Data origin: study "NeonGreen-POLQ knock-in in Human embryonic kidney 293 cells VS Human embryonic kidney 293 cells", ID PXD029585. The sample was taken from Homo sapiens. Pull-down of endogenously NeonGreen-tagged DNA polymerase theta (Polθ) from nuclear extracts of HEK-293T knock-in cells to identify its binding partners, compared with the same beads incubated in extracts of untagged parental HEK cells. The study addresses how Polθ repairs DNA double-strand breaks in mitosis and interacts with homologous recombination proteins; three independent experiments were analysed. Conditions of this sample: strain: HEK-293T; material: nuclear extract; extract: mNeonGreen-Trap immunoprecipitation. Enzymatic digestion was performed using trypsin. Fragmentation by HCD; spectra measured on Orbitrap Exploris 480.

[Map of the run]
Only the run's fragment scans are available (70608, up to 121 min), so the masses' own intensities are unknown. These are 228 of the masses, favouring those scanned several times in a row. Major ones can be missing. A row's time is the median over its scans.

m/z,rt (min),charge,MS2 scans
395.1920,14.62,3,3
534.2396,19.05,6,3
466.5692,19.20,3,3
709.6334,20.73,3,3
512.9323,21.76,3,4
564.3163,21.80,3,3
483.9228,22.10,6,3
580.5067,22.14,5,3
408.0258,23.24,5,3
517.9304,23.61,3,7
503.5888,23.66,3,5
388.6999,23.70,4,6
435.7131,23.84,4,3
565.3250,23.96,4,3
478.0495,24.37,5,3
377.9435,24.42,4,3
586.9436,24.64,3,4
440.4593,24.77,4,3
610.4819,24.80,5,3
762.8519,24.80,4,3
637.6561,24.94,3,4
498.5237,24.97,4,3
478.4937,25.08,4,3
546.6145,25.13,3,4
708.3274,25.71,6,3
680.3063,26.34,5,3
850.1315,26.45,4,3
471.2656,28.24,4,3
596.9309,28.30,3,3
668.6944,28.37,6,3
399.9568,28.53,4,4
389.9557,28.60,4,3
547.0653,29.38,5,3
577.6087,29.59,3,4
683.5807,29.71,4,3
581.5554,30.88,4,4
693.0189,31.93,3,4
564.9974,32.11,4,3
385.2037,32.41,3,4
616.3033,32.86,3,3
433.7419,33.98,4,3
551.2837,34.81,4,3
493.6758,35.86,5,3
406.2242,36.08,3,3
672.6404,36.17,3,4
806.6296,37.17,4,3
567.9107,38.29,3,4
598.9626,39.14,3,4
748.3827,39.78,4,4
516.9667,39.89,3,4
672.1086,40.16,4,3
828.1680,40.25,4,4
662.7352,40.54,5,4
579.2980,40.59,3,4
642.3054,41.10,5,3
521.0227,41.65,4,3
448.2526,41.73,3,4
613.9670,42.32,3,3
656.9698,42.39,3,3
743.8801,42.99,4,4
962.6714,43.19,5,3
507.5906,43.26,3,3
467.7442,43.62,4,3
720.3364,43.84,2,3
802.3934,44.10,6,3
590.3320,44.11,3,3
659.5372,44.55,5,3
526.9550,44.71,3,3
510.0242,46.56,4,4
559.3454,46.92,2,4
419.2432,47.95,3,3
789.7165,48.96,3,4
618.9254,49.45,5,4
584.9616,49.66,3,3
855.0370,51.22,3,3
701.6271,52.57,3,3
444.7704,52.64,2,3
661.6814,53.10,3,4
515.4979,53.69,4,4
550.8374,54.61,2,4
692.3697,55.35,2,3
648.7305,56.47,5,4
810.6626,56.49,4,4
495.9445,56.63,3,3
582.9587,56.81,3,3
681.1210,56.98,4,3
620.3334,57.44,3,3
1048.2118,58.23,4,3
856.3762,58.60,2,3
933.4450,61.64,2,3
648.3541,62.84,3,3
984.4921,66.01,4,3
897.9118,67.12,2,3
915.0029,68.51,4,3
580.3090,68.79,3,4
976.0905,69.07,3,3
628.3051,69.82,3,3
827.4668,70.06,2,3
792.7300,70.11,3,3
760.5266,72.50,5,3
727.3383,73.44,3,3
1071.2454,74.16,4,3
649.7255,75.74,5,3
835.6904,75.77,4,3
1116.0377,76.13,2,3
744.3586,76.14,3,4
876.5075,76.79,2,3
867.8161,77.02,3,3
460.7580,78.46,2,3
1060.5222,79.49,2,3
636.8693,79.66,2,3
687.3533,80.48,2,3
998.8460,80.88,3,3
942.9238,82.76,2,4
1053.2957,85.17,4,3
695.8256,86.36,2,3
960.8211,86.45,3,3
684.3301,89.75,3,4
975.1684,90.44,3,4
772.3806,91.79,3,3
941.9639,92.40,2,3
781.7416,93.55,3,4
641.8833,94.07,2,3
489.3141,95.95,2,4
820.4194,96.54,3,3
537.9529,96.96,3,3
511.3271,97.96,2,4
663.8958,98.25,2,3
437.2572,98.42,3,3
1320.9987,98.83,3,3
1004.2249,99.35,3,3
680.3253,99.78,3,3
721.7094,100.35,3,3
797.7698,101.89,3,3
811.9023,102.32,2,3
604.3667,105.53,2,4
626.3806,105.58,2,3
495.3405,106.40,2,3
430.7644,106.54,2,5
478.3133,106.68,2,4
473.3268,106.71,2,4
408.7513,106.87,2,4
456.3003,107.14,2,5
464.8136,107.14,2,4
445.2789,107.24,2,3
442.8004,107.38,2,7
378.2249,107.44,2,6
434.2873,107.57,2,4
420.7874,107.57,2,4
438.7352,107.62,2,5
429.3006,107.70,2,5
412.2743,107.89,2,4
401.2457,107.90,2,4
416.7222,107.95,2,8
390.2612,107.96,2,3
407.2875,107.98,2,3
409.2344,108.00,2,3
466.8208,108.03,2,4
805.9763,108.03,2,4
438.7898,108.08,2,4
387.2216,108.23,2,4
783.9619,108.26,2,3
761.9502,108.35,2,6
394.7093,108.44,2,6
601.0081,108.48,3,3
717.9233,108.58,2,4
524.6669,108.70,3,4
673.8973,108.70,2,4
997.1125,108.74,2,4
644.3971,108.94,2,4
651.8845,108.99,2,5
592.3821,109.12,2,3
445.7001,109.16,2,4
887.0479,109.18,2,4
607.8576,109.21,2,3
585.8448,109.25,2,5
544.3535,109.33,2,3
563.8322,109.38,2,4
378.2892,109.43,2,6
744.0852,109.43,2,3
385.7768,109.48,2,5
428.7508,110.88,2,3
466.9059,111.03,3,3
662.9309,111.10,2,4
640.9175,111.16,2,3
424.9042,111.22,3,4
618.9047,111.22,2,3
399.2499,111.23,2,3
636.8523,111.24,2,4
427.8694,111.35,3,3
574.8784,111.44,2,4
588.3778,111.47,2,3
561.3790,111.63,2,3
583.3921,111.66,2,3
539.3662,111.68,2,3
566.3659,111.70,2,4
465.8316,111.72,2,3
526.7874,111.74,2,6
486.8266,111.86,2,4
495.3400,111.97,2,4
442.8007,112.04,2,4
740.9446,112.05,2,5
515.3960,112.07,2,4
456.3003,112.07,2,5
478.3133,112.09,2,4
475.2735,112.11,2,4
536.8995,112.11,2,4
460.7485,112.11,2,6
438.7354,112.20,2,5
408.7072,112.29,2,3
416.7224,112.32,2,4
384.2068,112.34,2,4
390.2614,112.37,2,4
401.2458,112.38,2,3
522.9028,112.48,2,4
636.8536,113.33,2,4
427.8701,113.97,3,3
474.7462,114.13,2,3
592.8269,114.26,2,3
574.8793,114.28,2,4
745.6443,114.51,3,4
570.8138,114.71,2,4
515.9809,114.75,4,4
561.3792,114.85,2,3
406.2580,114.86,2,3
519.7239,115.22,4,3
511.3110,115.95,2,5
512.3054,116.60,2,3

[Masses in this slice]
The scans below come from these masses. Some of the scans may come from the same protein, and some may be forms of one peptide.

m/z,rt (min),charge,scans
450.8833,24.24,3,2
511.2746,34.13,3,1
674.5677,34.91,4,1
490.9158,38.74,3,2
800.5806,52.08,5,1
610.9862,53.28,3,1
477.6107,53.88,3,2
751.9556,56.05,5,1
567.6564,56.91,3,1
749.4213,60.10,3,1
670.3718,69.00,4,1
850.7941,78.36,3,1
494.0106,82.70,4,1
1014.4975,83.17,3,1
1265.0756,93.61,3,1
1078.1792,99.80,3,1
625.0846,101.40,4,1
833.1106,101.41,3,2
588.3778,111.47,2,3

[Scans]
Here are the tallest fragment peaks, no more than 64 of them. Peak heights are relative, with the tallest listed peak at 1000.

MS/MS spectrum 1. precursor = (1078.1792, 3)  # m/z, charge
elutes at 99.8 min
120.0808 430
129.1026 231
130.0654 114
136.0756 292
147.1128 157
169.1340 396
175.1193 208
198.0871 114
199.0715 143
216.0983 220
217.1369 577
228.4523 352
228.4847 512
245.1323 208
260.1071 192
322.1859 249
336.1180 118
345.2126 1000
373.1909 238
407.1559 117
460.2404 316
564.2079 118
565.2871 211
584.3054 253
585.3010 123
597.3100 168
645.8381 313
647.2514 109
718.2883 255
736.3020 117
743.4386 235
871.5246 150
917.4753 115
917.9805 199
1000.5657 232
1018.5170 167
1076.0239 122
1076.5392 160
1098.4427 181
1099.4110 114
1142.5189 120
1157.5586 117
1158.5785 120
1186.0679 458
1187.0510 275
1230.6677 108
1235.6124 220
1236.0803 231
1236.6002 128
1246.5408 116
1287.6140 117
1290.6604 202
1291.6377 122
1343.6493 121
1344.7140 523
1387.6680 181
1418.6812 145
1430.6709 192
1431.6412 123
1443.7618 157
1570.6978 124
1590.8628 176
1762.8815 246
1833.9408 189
Identified fragments:
imm. F	120.0808
y1-18	129.1026
imm. Y	136.0756
y1	147.1128
int. QS-18	198.0871
int. QS	216.0983
a2	217.1369
b2	245.1323
int. MQ	260.1071
int. GYD	336.1180
y3	345.2126
b3	373.1909
int. GYDA	407.1559
y4	460.2404
y7	743.4386
y8	871.5246
y17^2	917.4753
y17^2 iso1	917.9805
y9	1000.5657
y19^2	1018.5170
y20^2	1076.0239
y21^2	1157.5586
y22^2	1186.0679
y11	1230.6677
y23^2	1235.6124
y25^2	1343.6493
y12	1344.7140
y27^2	1430.6709
y14	1590.8628
y17	1833.9408
Assignment: IMQSSSEVGYDAMAGDFVNMVEKGIIDPTK
Reliability: 0.99
Close rivals: none
Source protein: 60 kDa heat shock protein, mitochondrial (HSPD1, P10809)

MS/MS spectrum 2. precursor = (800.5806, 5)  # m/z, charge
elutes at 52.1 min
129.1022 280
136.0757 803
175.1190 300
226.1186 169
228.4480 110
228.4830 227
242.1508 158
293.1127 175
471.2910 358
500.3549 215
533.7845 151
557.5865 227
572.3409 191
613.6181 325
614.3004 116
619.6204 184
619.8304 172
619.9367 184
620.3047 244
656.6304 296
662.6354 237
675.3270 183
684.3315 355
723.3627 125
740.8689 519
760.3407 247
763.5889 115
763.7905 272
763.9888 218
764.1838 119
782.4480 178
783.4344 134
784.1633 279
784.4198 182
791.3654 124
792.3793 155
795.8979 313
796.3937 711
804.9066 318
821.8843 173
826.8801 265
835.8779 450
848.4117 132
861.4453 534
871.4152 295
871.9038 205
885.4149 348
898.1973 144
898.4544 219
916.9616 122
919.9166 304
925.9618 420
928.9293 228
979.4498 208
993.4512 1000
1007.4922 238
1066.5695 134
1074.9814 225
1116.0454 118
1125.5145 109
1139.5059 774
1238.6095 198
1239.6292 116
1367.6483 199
Identified fragments:
imm. Y	136.0757
y1	175.1190
int. LQ	242.1508
int. EY	293.1127
y4	500.3549
y9^2	533.7845
b16^3	557.5865
b18^3	619.6204
b19^3	662.6354
y12-18^2	675.3270
y12^2	684.3315
y13^2	740.8689
y7-18	782.4480
y7-17	783.4344
y14-18^2	795.8979
y14-17^2	796.3937
y14^2	804.9066
b16-18^2	826.8801
b16^2	835.8779
y15^2	861.4453
b17^2	885.4149
y16-18^2	916.9616
b18-18^2	919.9166
y16^2	925.9618
b18^2	928.9293
b19^2	993.4512
y17^2	1007.4922
y9	1066.5695
b20^2	1074.9814
b10	1139.5059
y11	1238.6095
y12	1367.6483
Assignment: SRLQEEGHSDRGSSGSVSEYEIQIEGDHEQGDLLVR
Reliability: 0.90
Close rivals: none
Source protein: Zinc finger and BTB domain-containing protein 34 (ZBTB34, Q8NCN2)

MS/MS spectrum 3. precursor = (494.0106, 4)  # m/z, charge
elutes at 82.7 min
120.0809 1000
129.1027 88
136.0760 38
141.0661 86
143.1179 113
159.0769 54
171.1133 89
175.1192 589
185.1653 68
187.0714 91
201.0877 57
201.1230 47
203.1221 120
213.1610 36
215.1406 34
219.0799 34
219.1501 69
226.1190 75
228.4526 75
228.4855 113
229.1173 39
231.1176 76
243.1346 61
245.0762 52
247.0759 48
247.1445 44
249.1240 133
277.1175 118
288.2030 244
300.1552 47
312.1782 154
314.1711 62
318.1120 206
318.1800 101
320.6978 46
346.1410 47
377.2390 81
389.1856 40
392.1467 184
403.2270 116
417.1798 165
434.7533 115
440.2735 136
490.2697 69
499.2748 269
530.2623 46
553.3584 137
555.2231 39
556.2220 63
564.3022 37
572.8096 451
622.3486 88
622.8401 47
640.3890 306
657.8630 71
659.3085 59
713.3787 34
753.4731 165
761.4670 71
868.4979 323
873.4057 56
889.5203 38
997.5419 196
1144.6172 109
Identified fragments:
imm. F	120.0809
int. AV-28	143.1179
a2	159.0769
int. AV	171.1133
y1	175.1192
int. VI-28	185.1653
b2	187.0714
int. EA	201.0877
int. LS	201.1230
int. MV-28	203.1221
int. VI	213.1610
int. IE-28	215.1406
int. DM-28	219.0799
int. VF-28	219.1501
int. DL	229.1173
int. MV	231.1176
int. IE	243.1346
int. ED	245.0762
int. DM	247.0759
int. VF	247.1445
int. FE-28	249.1240
int. FE	277.1175
int. EAV	300.1552
y2	312.1782
int. IEA	314.1711
b3	318.1120
int. AVF	318.1800
y5^2	320.6978
int. DMV	346.1410
y6^2	377.2390
a4	389.1856
int. FED	392.1467
b4	417.1798
y7^2	434.7533
y3	440.2735
y8-18^2	490.2697
y8^2	499.2748
b5	530.2623
y4	553.3584
y9^2	572.8096
y10^2	622.3486
y5	640.3890
y11^2	657.8630
b6	659.3085
y12-18^2	713.3787
y6	753.4731
y7	868.4979
y8	997.5419
y9	1144.6172
Assignment: ADMVIEAVFEDLSLKHR
Reliability: 0.99
Close rivals: none
Source protein: Trifunctional enzyme subunit alpha, mitochondrial (HADHA, P40939)

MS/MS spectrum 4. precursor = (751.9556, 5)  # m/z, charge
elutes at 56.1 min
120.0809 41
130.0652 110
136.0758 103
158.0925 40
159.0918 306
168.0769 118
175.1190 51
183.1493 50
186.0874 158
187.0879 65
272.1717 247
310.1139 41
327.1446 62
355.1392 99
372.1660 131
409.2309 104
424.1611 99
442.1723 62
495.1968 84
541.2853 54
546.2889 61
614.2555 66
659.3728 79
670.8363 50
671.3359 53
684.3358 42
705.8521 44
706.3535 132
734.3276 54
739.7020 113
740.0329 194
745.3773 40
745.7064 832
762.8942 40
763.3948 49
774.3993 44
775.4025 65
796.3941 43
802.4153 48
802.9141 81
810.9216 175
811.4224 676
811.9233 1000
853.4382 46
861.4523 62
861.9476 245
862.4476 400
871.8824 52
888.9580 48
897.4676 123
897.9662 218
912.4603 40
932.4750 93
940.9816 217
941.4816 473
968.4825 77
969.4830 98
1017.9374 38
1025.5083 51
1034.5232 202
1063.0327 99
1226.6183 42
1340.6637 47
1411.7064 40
Compared with scan 2, this peptide measures about 243.12 Da lighter. Shared peaks include scan 2's y1, y12^2 and y15^2. Shifted by that mass, divided by the ion's charge: scan 2's b19^2 to 871.8824 (b17^2 here).
Identified fragments:
imm. Y	136.0758
y1-17	158.0925
y1	175.1190
y12^2	684.3358
y14-17^2	796.3941
y15^2	861.4523
b17^2	871.8824
b19^2	1017.9374
Assignment: LQEEGHSDRGSSGSVSEYEIQIEGDHEQGDLLVR
Reliability: 0.60
Close rivals: none
Source protein: Zinc finger and BTB domain-containing protein 34 (ZBTB34, Q8NCN2), if the peptide is right

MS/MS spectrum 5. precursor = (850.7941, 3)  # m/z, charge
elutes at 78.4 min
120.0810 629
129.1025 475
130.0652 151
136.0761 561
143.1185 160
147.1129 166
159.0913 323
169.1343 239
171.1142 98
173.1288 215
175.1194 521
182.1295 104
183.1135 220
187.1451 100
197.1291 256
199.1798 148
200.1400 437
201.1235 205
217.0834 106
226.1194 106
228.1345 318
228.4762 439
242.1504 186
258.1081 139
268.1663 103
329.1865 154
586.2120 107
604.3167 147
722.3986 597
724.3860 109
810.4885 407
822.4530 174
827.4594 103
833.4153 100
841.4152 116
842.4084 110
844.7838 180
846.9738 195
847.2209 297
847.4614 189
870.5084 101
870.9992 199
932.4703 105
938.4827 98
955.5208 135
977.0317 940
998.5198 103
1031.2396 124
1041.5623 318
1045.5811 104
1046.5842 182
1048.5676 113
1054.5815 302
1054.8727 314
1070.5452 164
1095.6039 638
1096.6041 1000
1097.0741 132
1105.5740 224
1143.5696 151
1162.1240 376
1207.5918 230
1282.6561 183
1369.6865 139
Identified fragments:
imm. F	120.0810
y1	175.1194
a2	200.1400
b2	228.1345
y7	810.4885
p-18^3	844.7838
y15^2	870.9992
y17^2	977.0317
y18^2	1041.5623
y19-17^2	1097.0741
y19^2	1105.5740
y20^2	1162.1240
Assignment: QVLQEPDFAQSLLRDPNTPIIR
Reliability: 0.90
Close rivals: none
Source protein: Frizzled-3 (FZD3, Q9NPG1)

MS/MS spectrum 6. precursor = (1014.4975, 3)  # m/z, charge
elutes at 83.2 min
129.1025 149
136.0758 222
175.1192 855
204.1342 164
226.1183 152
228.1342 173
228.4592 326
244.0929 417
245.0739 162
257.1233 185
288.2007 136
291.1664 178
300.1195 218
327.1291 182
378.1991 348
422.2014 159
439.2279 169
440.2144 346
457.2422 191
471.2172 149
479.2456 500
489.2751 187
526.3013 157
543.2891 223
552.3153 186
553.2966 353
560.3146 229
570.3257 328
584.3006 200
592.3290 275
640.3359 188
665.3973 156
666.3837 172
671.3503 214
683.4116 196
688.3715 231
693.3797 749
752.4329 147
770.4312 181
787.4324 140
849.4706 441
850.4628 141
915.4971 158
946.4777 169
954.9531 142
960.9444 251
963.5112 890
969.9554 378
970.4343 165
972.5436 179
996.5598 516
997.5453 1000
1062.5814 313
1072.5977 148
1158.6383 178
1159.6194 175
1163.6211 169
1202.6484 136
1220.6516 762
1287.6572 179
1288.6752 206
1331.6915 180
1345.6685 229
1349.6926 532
Identified fragments:
y1-18	129.1025
imm. Y	136.0758
y2	204.1342
b2	257.1233
y3	291.1664
b3-17	327.1291
y4	378.1991
b4-18	439.2279
b4-17	440.2144
b4	457.2422
y5	479.2456
b5-18	552.3153
b5-17	553.2966
b5	570.3257
y6	592.3290
b6-18	665.3973
b6-17	666.3837
b6	683.4116
y7	693.3797
b7-18	752.4329
y9	849.4706
b8-18	915.4971
y10-17	946.4777
y19^2	954.9531
y10	963.5112
y11	1062.5814
y12	1163.6211
y13-18	1202.6484
y13	1220.6516
y14-18	1331.6915
y14	1349.6926
Assignment: QQSLILSYAEDETDVEGTVNGVTLTSSGK
Reliability: 0.99
Close rivals: none
Source protein: a variant or close relative of DnaJ homolog subfamily A member 3, mitochondrial (DNAJA3, Q96EY1)

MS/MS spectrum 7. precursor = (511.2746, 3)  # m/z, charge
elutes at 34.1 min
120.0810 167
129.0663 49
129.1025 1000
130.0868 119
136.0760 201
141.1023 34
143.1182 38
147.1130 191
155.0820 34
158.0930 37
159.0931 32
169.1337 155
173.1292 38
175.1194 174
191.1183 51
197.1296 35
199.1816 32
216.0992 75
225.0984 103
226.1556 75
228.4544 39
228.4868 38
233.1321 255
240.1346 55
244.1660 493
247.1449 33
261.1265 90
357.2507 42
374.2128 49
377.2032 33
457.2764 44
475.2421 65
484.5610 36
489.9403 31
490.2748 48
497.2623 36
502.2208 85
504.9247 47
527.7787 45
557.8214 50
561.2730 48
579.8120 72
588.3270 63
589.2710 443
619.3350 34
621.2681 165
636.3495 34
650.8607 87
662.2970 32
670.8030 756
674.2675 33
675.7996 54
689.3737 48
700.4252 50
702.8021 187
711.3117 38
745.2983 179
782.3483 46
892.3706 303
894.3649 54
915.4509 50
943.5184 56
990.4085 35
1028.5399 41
Identified fragments:
y1-18	129.1025
y1-17	130.0868
y1	147.1130
b2-64	197.1296
y2-18	226.1556
a2	233.1321
y2	244.1660
b2	261.1265
y3	357.2507
b3	374.2128
int. SQKI	457.2764
y9-17^2	527.7787
y10^2	579.8120
y11^2	636.3495
y6	700.4252
y8	943.5184
Assignment: M(ox)LLSQNESQKIPK
Reliability: 0.99
Close rivals: none
Source protein: UPF0711 protein C18orf21 (C18orf21, Q32NC0)

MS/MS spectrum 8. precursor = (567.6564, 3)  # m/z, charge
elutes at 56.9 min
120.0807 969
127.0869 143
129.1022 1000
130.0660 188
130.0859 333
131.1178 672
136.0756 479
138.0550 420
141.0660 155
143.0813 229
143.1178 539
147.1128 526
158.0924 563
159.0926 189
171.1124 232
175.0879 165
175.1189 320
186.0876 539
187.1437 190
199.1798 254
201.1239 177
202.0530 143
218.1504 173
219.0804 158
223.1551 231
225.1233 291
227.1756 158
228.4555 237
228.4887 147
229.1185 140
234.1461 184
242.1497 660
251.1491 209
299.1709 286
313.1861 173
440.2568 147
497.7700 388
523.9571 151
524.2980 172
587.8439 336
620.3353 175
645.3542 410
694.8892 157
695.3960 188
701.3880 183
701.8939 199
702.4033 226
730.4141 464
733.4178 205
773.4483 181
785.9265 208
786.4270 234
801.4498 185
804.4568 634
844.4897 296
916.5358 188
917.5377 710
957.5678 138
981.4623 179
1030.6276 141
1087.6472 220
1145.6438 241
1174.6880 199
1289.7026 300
Identified fragments:
y1-18	129.1022
y1-17	130.0859
y1	147.1128
y3-18^2	159.0926
b2-17	225.1233
y2	234.1461
b2	242.1497
int. QAV	299.1709
b3	313.1861
y11^2	587.8439
y5	620.3353
y12^2	645.3542
y13^2	694.8892
y13^2 iso1	695.3960
y14^2	730.4141
y6	733.4178
y15-17^2	785.9265
y15-17^2 iso1	786.4270
y7	804.4568
y8	917.5377
y9	1030.6276
y10	1087.6472
y11	1174.6880
y12	1289.7026
Assignment: LQAVDSGLIALRETSK
Reliability: 0.99
Close rivals: none
Source protein: Structural maintenance of chromosomes protein 5 (SMC5, Q8IY18)

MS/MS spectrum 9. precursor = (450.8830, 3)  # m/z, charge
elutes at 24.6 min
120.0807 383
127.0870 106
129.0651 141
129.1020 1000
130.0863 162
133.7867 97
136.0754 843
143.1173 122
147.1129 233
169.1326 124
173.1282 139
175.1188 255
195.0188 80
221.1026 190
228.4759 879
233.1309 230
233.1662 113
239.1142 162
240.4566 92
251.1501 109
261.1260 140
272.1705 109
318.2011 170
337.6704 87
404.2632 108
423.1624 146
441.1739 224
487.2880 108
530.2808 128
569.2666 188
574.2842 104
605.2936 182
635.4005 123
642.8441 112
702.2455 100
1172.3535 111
Identified fragments: nothing assigned
Assignment: no confident match

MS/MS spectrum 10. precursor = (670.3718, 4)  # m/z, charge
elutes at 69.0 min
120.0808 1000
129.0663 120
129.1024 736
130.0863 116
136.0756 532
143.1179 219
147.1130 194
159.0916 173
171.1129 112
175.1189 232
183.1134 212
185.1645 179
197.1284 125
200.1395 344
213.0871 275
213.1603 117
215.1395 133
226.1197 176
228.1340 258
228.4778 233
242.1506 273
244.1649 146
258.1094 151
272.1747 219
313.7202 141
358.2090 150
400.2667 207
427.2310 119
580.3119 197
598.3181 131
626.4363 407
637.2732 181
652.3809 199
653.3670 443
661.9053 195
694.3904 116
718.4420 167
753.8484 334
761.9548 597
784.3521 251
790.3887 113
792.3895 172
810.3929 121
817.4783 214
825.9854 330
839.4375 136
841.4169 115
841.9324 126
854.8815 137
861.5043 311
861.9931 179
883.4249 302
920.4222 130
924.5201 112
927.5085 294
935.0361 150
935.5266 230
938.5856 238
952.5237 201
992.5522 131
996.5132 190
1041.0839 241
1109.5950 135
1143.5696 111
Relative to scan 5, the neutral mass is about 128.10 Da heavier. Shared peaks include scan 5's b2. Shifted by that mass, divided by the ion's charge: that scan's y7 to 938.5856 (y8 here), y15^2 to 935.0361 (y16^2 here), y17^2 to 1041.0839 (y18^2 here).
Identified fragments:
imm. F	120.0808
y1-18	129.1024
y1-17	130.0863
y1	147.1130
a2	200.1395
b2	228.1340
y5^2	313.7202
b5-18	580.3119
b5	598.3181
y5	626.4363
y11^2	661.9053
y18^3	694.3904
y12^2	718.4420
y13^2	761.9548
b7-18	792.3895
b7	810.3929
y14-17^2	817.4783
y14^2	825.9854
y15^2	861.5043
y16^2	935.0361
y8	938.5856
y17^2	992.5522
y18^2	1041.0839
Assignment: QVLQEPDFAQSLLRDPNTPIIRK
Reliability: 0.99
Close rivals: none
Source protein: Frizzled-3 (FZD3, Q9NPG1)

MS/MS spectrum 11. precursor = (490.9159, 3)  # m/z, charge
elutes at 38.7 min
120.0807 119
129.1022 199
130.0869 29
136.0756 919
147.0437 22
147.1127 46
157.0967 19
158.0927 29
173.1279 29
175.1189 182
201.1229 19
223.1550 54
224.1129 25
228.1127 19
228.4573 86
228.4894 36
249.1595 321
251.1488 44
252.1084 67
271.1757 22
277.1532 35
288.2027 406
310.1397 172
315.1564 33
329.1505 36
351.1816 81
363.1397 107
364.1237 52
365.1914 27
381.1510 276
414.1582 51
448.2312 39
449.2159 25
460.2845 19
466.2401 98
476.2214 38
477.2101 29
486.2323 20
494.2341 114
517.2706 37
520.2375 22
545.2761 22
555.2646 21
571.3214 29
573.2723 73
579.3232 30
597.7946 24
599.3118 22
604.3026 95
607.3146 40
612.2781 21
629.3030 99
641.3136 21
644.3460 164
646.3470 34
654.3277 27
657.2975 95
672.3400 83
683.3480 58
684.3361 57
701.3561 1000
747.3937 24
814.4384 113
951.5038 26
Identified fragments:
imm. Y	136.0756
y1-17	158.0927
y1	175.1189
int. HI-28	223.1550
int. NH-28	224.1129
a2	249.1595
int. HI	251.1488
int. NH	252.1084
y2-17	271.1757
b2	277.1532
y2	288.2027
b5^2	329.1505
y6^2	351.1816
int. ENH-18	363.1397
int. NHI	365.1914
int. ENH	381.1510
int. PSND	414.1582
int. IENH	494.2341
y4	517.2706
b4	520.2375
y10^2	597.7946
y5	604.3026
a5	629.3030
b5	657.2975
y6-18	683.3480
y6-17	684.3361
y6	701.3561
y7	814.4384
y8	951.5038
Assignment: YIENHIPSNDLR
Reliability: 0.99
Close rivals: none
Source protein: Structural maintenance of chromosomes protein 5 (SMC5, Q8IY18)

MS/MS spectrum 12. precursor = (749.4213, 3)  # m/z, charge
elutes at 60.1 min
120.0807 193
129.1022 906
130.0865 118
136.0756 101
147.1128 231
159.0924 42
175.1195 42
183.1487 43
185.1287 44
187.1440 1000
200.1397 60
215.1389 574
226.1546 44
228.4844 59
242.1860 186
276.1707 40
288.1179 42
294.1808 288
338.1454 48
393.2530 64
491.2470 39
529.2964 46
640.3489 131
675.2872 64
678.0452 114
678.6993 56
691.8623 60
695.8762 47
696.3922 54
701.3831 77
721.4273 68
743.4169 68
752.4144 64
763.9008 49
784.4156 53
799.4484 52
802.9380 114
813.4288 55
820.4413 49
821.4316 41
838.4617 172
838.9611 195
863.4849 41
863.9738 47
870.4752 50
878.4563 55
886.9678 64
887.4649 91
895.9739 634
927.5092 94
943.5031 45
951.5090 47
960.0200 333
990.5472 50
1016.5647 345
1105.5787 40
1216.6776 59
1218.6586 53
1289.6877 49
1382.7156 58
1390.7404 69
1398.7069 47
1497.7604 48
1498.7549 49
Identified fragments:
imm. F	120.0807
y1-18	129.1022
y1-17	130.0865
y1	147.1128
int. AL	185.1287
a2	187.1440
b2	215.1389
int. LK	242.1860
y2-18	276.1707
int. DAT	288.1179
y2	294.1808
y3	393.2530
y17^3	640.3489
y18^3	678.0452
y12^2	695.8762
y13^2	752.4144
b15^2	799.4484
y14^2	802.9380
y15^2	838.4617
y15^2 iso1	838.9611
b16^2	863.4849
y16-18^2	886.9678
y16-17^2	887.4649
y16^2	895.9739
b17^2	927.5092
y17-17^2	951.5090
y17^2	960.0200
y8	990.5472
y18^2	1016.5647
y9	1105.5787
y10	1218.6586
y11	1289.6877
y12	1390.7404
Assignment: TILKDATLTALDRGQQQVFK
Reliability: 0.99
Close rivals: none
Source protein: Trifunctional enzyme subunit alpha, mitochondrial (HADHA, P40939)

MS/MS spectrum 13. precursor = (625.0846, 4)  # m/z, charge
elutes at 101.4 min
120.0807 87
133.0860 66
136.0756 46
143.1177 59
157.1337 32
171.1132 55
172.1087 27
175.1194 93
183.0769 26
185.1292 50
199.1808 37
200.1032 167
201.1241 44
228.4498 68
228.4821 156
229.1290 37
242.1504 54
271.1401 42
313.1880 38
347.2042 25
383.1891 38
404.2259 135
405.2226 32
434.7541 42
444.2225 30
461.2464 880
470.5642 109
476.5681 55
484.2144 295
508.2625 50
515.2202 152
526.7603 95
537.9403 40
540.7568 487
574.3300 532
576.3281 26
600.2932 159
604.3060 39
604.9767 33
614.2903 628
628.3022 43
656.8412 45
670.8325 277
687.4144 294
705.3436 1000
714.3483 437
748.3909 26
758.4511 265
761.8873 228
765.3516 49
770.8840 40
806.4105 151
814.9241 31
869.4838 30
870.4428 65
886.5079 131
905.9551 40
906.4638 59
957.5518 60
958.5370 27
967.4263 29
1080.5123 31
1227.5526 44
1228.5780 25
Identified fragments:
imm. F	120.0807
int. LG-28	143.1177
int. IA-28	157.1337
int. LG	171.1132
int. AQ-28	172.1087
y1	175.1194
int. IA	185.1292
int. AQ	200.1032
int. IS	201.1241
y2-17	229.1290
int. AQA	271.1401
int. IAQ	313.1880
y3	347.2042
b7^2	383.1891
y4	404.2259
y9-18^2	434.7541
y5-17	444.2225
y5	461.2464
b13^3	476.5681
b9^2	484.2144
b5	515.2202
b15^3	537.9403
b10^2	540.7568
y6	574.3300
b17^3	604.3060
b11^2	614.2903
b6	628.3022
b12^2	670.8325
y7	687.4144
b13-18^2	705.3436
b13^2	714.3483
y8	758.4511
b14-18^2	761.8873
b14^2	770.8840
b15^2	806.4105
y9-17	869.4838
b16^2	870.4428
y9	886.5079
b17^2	905.9551
b17^2 iso1	906.4638
y10	957.5518
b9	967.4263
b10	1080.5123
Assignment: RDGADIHSDLFISIAQALLGGTAR
Reliability: 0.99
Close rivals: none
Source protein: DnaJ homolog subfamily A member 3, mitochondrial (DNAJA3, Q96EY1)

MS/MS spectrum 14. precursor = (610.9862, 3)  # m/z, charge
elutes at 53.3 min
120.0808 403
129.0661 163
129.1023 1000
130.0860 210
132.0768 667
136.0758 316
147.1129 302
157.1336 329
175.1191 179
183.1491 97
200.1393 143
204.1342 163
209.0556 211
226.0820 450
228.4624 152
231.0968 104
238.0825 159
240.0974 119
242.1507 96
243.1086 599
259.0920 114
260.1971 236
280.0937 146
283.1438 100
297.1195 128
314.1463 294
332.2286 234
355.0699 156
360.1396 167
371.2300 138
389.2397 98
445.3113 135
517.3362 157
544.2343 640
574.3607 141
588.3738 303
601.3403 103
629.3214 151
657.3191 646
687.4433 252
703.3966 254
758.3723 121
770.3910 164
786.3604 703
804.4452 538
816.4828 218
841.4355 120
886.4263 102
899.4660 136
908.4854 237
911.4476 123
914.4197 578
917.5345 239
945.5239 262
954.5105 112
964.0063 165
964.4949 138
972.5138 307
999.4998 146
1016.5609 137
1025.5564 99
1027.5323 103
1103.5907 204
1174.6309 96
Identified fragments:
y1-18	129.1023
y1-17	130.0860
y1	147.1129
y2	204.1342
y3	332.2286
int. TEE	360.1396
int. ELK	371.2300
y4	445.3113
b4	544.2343
y5	574.3607
a5	629.3214
b5	657.3191
y6	703.3966
b6	786.3604
y7	804.4452
a7	886.4263
b7	914.4197
y8	917.5345
y10	1174.6309
Assignment: REEEIEQLTEELKGK
Reliability: 0.99
Close rivals: none
Source protein: Structural maintenance of chromosomes protein 5 (SMC5, Q8IY18)
Likely interfering peptide: NQAAIQGRPPYAASAEEVAKELK, charge 4, m/z 611.08; its peaks: b2 243.1086, y2 260.1971, b3 314.1463, y3 389.2397, y4 517.3362, y5 588.3738, y6 687.4433, y7 816.4828, y8 945.5239, y9 1016.5609, y10 1103.5907

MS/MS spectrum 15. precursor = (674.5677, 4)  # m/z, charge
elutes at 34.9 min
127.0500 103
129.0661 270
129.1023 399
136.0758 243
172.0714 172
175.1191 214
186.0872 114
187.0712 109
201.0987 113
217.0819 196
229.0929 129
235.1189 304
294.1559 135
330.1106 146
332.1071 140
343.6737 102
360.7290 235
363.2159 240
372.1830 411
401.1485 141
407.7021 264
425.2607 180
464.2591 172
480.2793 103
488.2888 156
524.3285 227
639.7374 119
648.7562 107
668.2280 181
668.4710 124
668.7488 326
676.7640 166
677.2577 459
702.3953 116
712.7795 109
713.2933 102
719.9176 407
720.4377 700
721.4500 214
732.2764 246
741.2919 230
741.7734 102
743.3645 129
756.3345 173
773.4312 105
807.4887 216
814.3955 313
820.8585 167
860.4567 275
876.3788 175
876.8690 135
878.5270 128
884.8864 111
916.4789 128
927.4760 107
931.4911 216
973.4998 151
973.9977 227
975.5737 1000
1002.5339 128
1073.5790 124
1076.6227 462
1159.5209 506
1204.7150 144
Identified fragments:
imm. Y	136.0758
y1	175.1191
b6^2	343.6737
b7^2	372.1830
b8^2	407.7021
b7	743.3645
y14^2	756.3345
b8	814.3955
y15^2	820.8585
y16-17^2	876.3788
y16^2	884.8864
b9	927.4760
y10	1159.5209
Assignment: RAHSYAGALQESAGHPEQDGEELSR
Reliability: 0.90
Close rivals: none
Source protein: Zinc finger protein 236 (ZNF236, Q9UL36)

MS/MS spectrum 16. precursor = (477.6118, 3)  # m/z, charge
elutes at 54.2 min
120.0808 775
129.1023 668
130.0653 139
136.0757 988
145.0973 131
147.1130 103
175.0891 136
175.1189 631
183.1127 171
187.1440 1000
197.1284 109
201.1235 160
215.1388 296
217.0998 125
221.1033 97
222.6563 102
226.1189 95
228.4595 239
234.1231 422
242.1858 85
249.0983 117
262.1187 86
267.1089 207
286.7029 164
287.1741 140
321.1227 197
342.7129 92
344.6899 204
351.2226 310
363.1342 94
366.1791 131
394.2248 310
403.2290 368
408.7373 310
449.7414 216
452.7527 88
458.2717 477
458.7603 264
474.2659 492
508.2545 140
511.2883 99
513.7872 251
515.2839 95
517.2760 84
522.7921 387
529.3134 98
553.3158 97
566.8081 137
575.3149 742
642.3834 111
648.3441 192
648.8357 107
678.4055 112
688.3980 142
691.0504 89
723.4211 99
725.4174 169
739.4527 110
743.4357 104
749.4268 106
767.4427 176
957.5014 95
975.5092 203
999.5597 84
Relative to scan 12, the neutral mass is about 815.43 Da lighter. Shared peaks include scan 12's b2. Moved by the same mass: scan 12's y8 to 175.1189 (y1 here), y10 to 403.2290 (y3 here), y11 to 474.2659 (y4 here), y12 to 575.3149 (y5 here).
Identified fragments:
y1	175.1189
a2	187.1440
b2-18	197.1284
b2	215.1388
y3	403.2290
y4	474.2659
y5	575.3149
b6	642.3834
y6	688.3980
b7-18	725.4174
b7	743.4357
y9-18	957.5014
y9	975.5092
Assignment: TILKDATLTALDR
Reliability: 0.99
Close rivals: none
Source protein: Trifunctional enzyme subunit alpha, mitochondrial (HADHA, P40939)

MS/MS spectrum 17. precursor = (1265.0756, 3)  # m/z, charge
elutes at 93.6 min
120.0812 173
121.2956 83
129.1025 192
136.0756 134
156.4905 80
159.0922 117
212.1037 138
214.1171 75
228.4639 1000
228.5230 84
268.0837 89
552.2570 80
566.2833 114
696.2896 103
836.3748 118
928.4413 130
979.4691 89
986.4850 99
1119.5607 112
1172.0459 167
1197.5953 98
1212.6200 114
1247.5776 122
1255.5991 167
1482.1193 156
Identified fragments: nothing assigned
Assignment: no reliable match

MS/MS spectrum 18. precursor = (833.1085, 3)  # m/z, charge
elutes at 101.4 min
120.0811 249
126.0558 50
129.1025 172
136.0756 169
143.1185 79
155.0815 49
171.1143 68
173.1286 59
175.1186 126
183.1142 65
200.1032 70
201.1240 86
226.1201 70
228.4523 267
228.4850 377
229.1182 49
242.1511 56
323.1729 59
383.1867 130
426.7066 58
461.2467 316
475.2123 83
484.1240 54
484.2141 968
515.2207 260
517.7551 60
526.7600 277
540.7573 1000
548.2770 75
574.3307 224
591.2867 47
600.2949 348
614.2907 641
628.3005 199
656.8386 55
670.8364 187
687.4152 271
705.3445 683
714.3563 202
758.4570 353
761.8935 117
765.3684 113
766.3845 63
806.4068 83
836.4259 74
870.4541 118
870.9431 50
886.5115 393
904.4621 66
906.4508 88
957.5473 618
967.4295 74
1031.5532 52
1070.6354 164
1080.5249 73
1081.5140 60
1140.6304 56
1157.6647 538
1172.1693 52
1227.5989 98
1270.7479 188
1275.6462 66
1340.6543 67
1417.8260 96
The same neutral mass as scan 13, at another charge and at about the same time. The peaks in common include that scan's b16^2, y1, y5, y6, y7, y8, y9 and y10.
Identified fragments:
imm. F	120.0811
int. LG-28	143.1185
int. LG	171.1143
int. IS-28	173.1286
y1	175.1186
int. IS-18	183.1142
int. AQ	200.1032
int. IS	201.1240
int. DI	229.1182
b7^2	383.1867
b8^2	426.7066
y5	461.2467
b9-18^2	475.2123
b9^2	484.2141
b5	515.2207
b10^2	540.7573
y6	574.3307
b11^2	614.2907
b6	628.3005
b12^2	670.8364
y7	687.4152
b13-18^2	705.3445
b13^2	714.3563
y8	758.4570
b14-18^2	761.8935
b7	765.3684
b15^2	806.4068
b16^2	870.4541
y9	886.5115
y10	957.5473
b9	967.4295
y11	1070.6354
b10	1080.5249
y12-17	1140.6304
y12	1157.6647
b11	1227.5989
y13	1270.7479
b12	1340.6543
y14	1417.8260
Assignment: RDGADIHSDLFISIAQALLGGTAR
Reliability: 0.99
Close rivals: none
Source protein: DnaJ homolog subfamily A member 3, mitochondrial (DNAJA3, Q96EY1)

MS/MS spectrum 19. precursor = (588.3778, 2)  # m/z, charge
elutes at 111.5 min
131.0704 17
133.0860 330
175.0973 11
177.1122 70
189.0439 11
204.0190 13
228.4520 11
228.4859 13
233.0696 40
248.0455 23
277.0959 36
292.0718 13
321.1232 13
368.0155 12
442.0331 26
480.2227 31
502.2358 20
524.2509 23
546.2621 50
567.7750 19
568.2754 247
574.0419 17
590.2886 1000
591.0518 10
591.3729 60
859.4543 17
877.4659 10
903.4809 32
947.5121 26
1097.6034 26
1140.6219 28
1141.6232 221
Identified fragments: nothing assigned
Assignment: no confident match

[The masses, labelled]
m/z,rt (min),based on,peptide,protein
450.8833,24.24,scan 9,not assigned,-
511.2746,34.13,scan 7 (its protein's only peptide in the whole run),M(ox)LLSQNESQKIPK,C18orf21 (rests on one peptide)
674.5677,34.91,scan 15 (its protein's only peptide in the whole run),RAHSYAGALQESAGHPEQDGEELSR,ZNF236 (rests on one peptide)
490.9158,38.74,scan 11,YIENHIPSNDLR,SMC5
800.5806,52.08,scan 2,SRLQEEGHSDRGSSGSVSEYEIQIEGDHEQGDLLVR,ZBTB34
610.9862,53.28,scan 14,REEEIEQLTEELKGK,SMC5
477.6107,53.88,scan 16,TILKDATLTALDR,HADHA
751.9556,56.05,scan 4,LQEEGHSDRGSSGSVSEYEIQIEGDHEQGDLLVR (uncertain),"ZBTB34, if the peptide is right"
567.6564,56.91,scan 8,LQAVDSGLIALRETSK,SMC5
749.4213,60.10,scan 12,TILKDATLTALDRGQQQVFK,HADHA
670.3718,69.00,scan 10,QVLQEPDFAQSLLRDPNTPIIRK,FZD3
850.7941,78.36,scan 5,QVLQEPDFAQSLLRDPNTPIIR,FZD3
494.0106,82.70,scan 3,ADMVIEAVFEDLSLKHR,HADHA
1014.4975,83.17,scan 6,QQSLILSYAEDETDVEGTVNGVTLTSSGK,a variant or close relative of DNAJA3
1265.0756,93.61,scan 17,not assigned,-
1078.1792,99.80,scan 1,IMQSSSEVGYDAMAGDFVNMVEKGIIDPTK,HSPD1
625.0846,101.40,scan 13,RDGADIHSDLFISIAQALLGGTAR,DNAJA3
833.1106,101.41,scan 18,RDGADIHSDLFISIAQALLGGTAR,DNAJA3
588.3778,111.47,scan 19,not assigned,-

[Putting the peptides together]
- Scans 3, 12 and 16: 3 peptides of Trifunctional enzyme subunit alpha, mitochondrial (HADHA, P40939). These scans cover residues 387-406 and 441-457 of its 763 residues.
- Scans 5 and 10: 2 peptides of Frizzled-3 (FZD3, Q9NPG1). These scans cover residues 525-547 of its 666 residues.
- Scans 6, 13 and 18: 2 peptides of DnaJ homolog subfamily A member 3, mitochondrial (DNAJA3, Q96EY1) or of its close relatives.
- Scans 8, 11 and 14: 3 peptides of Structural maintenance of chromosomes protein 5 (SMC5, Q8IY18). These scans cover residues 499-510, 666-681 and 896-910 of its 1101 residues.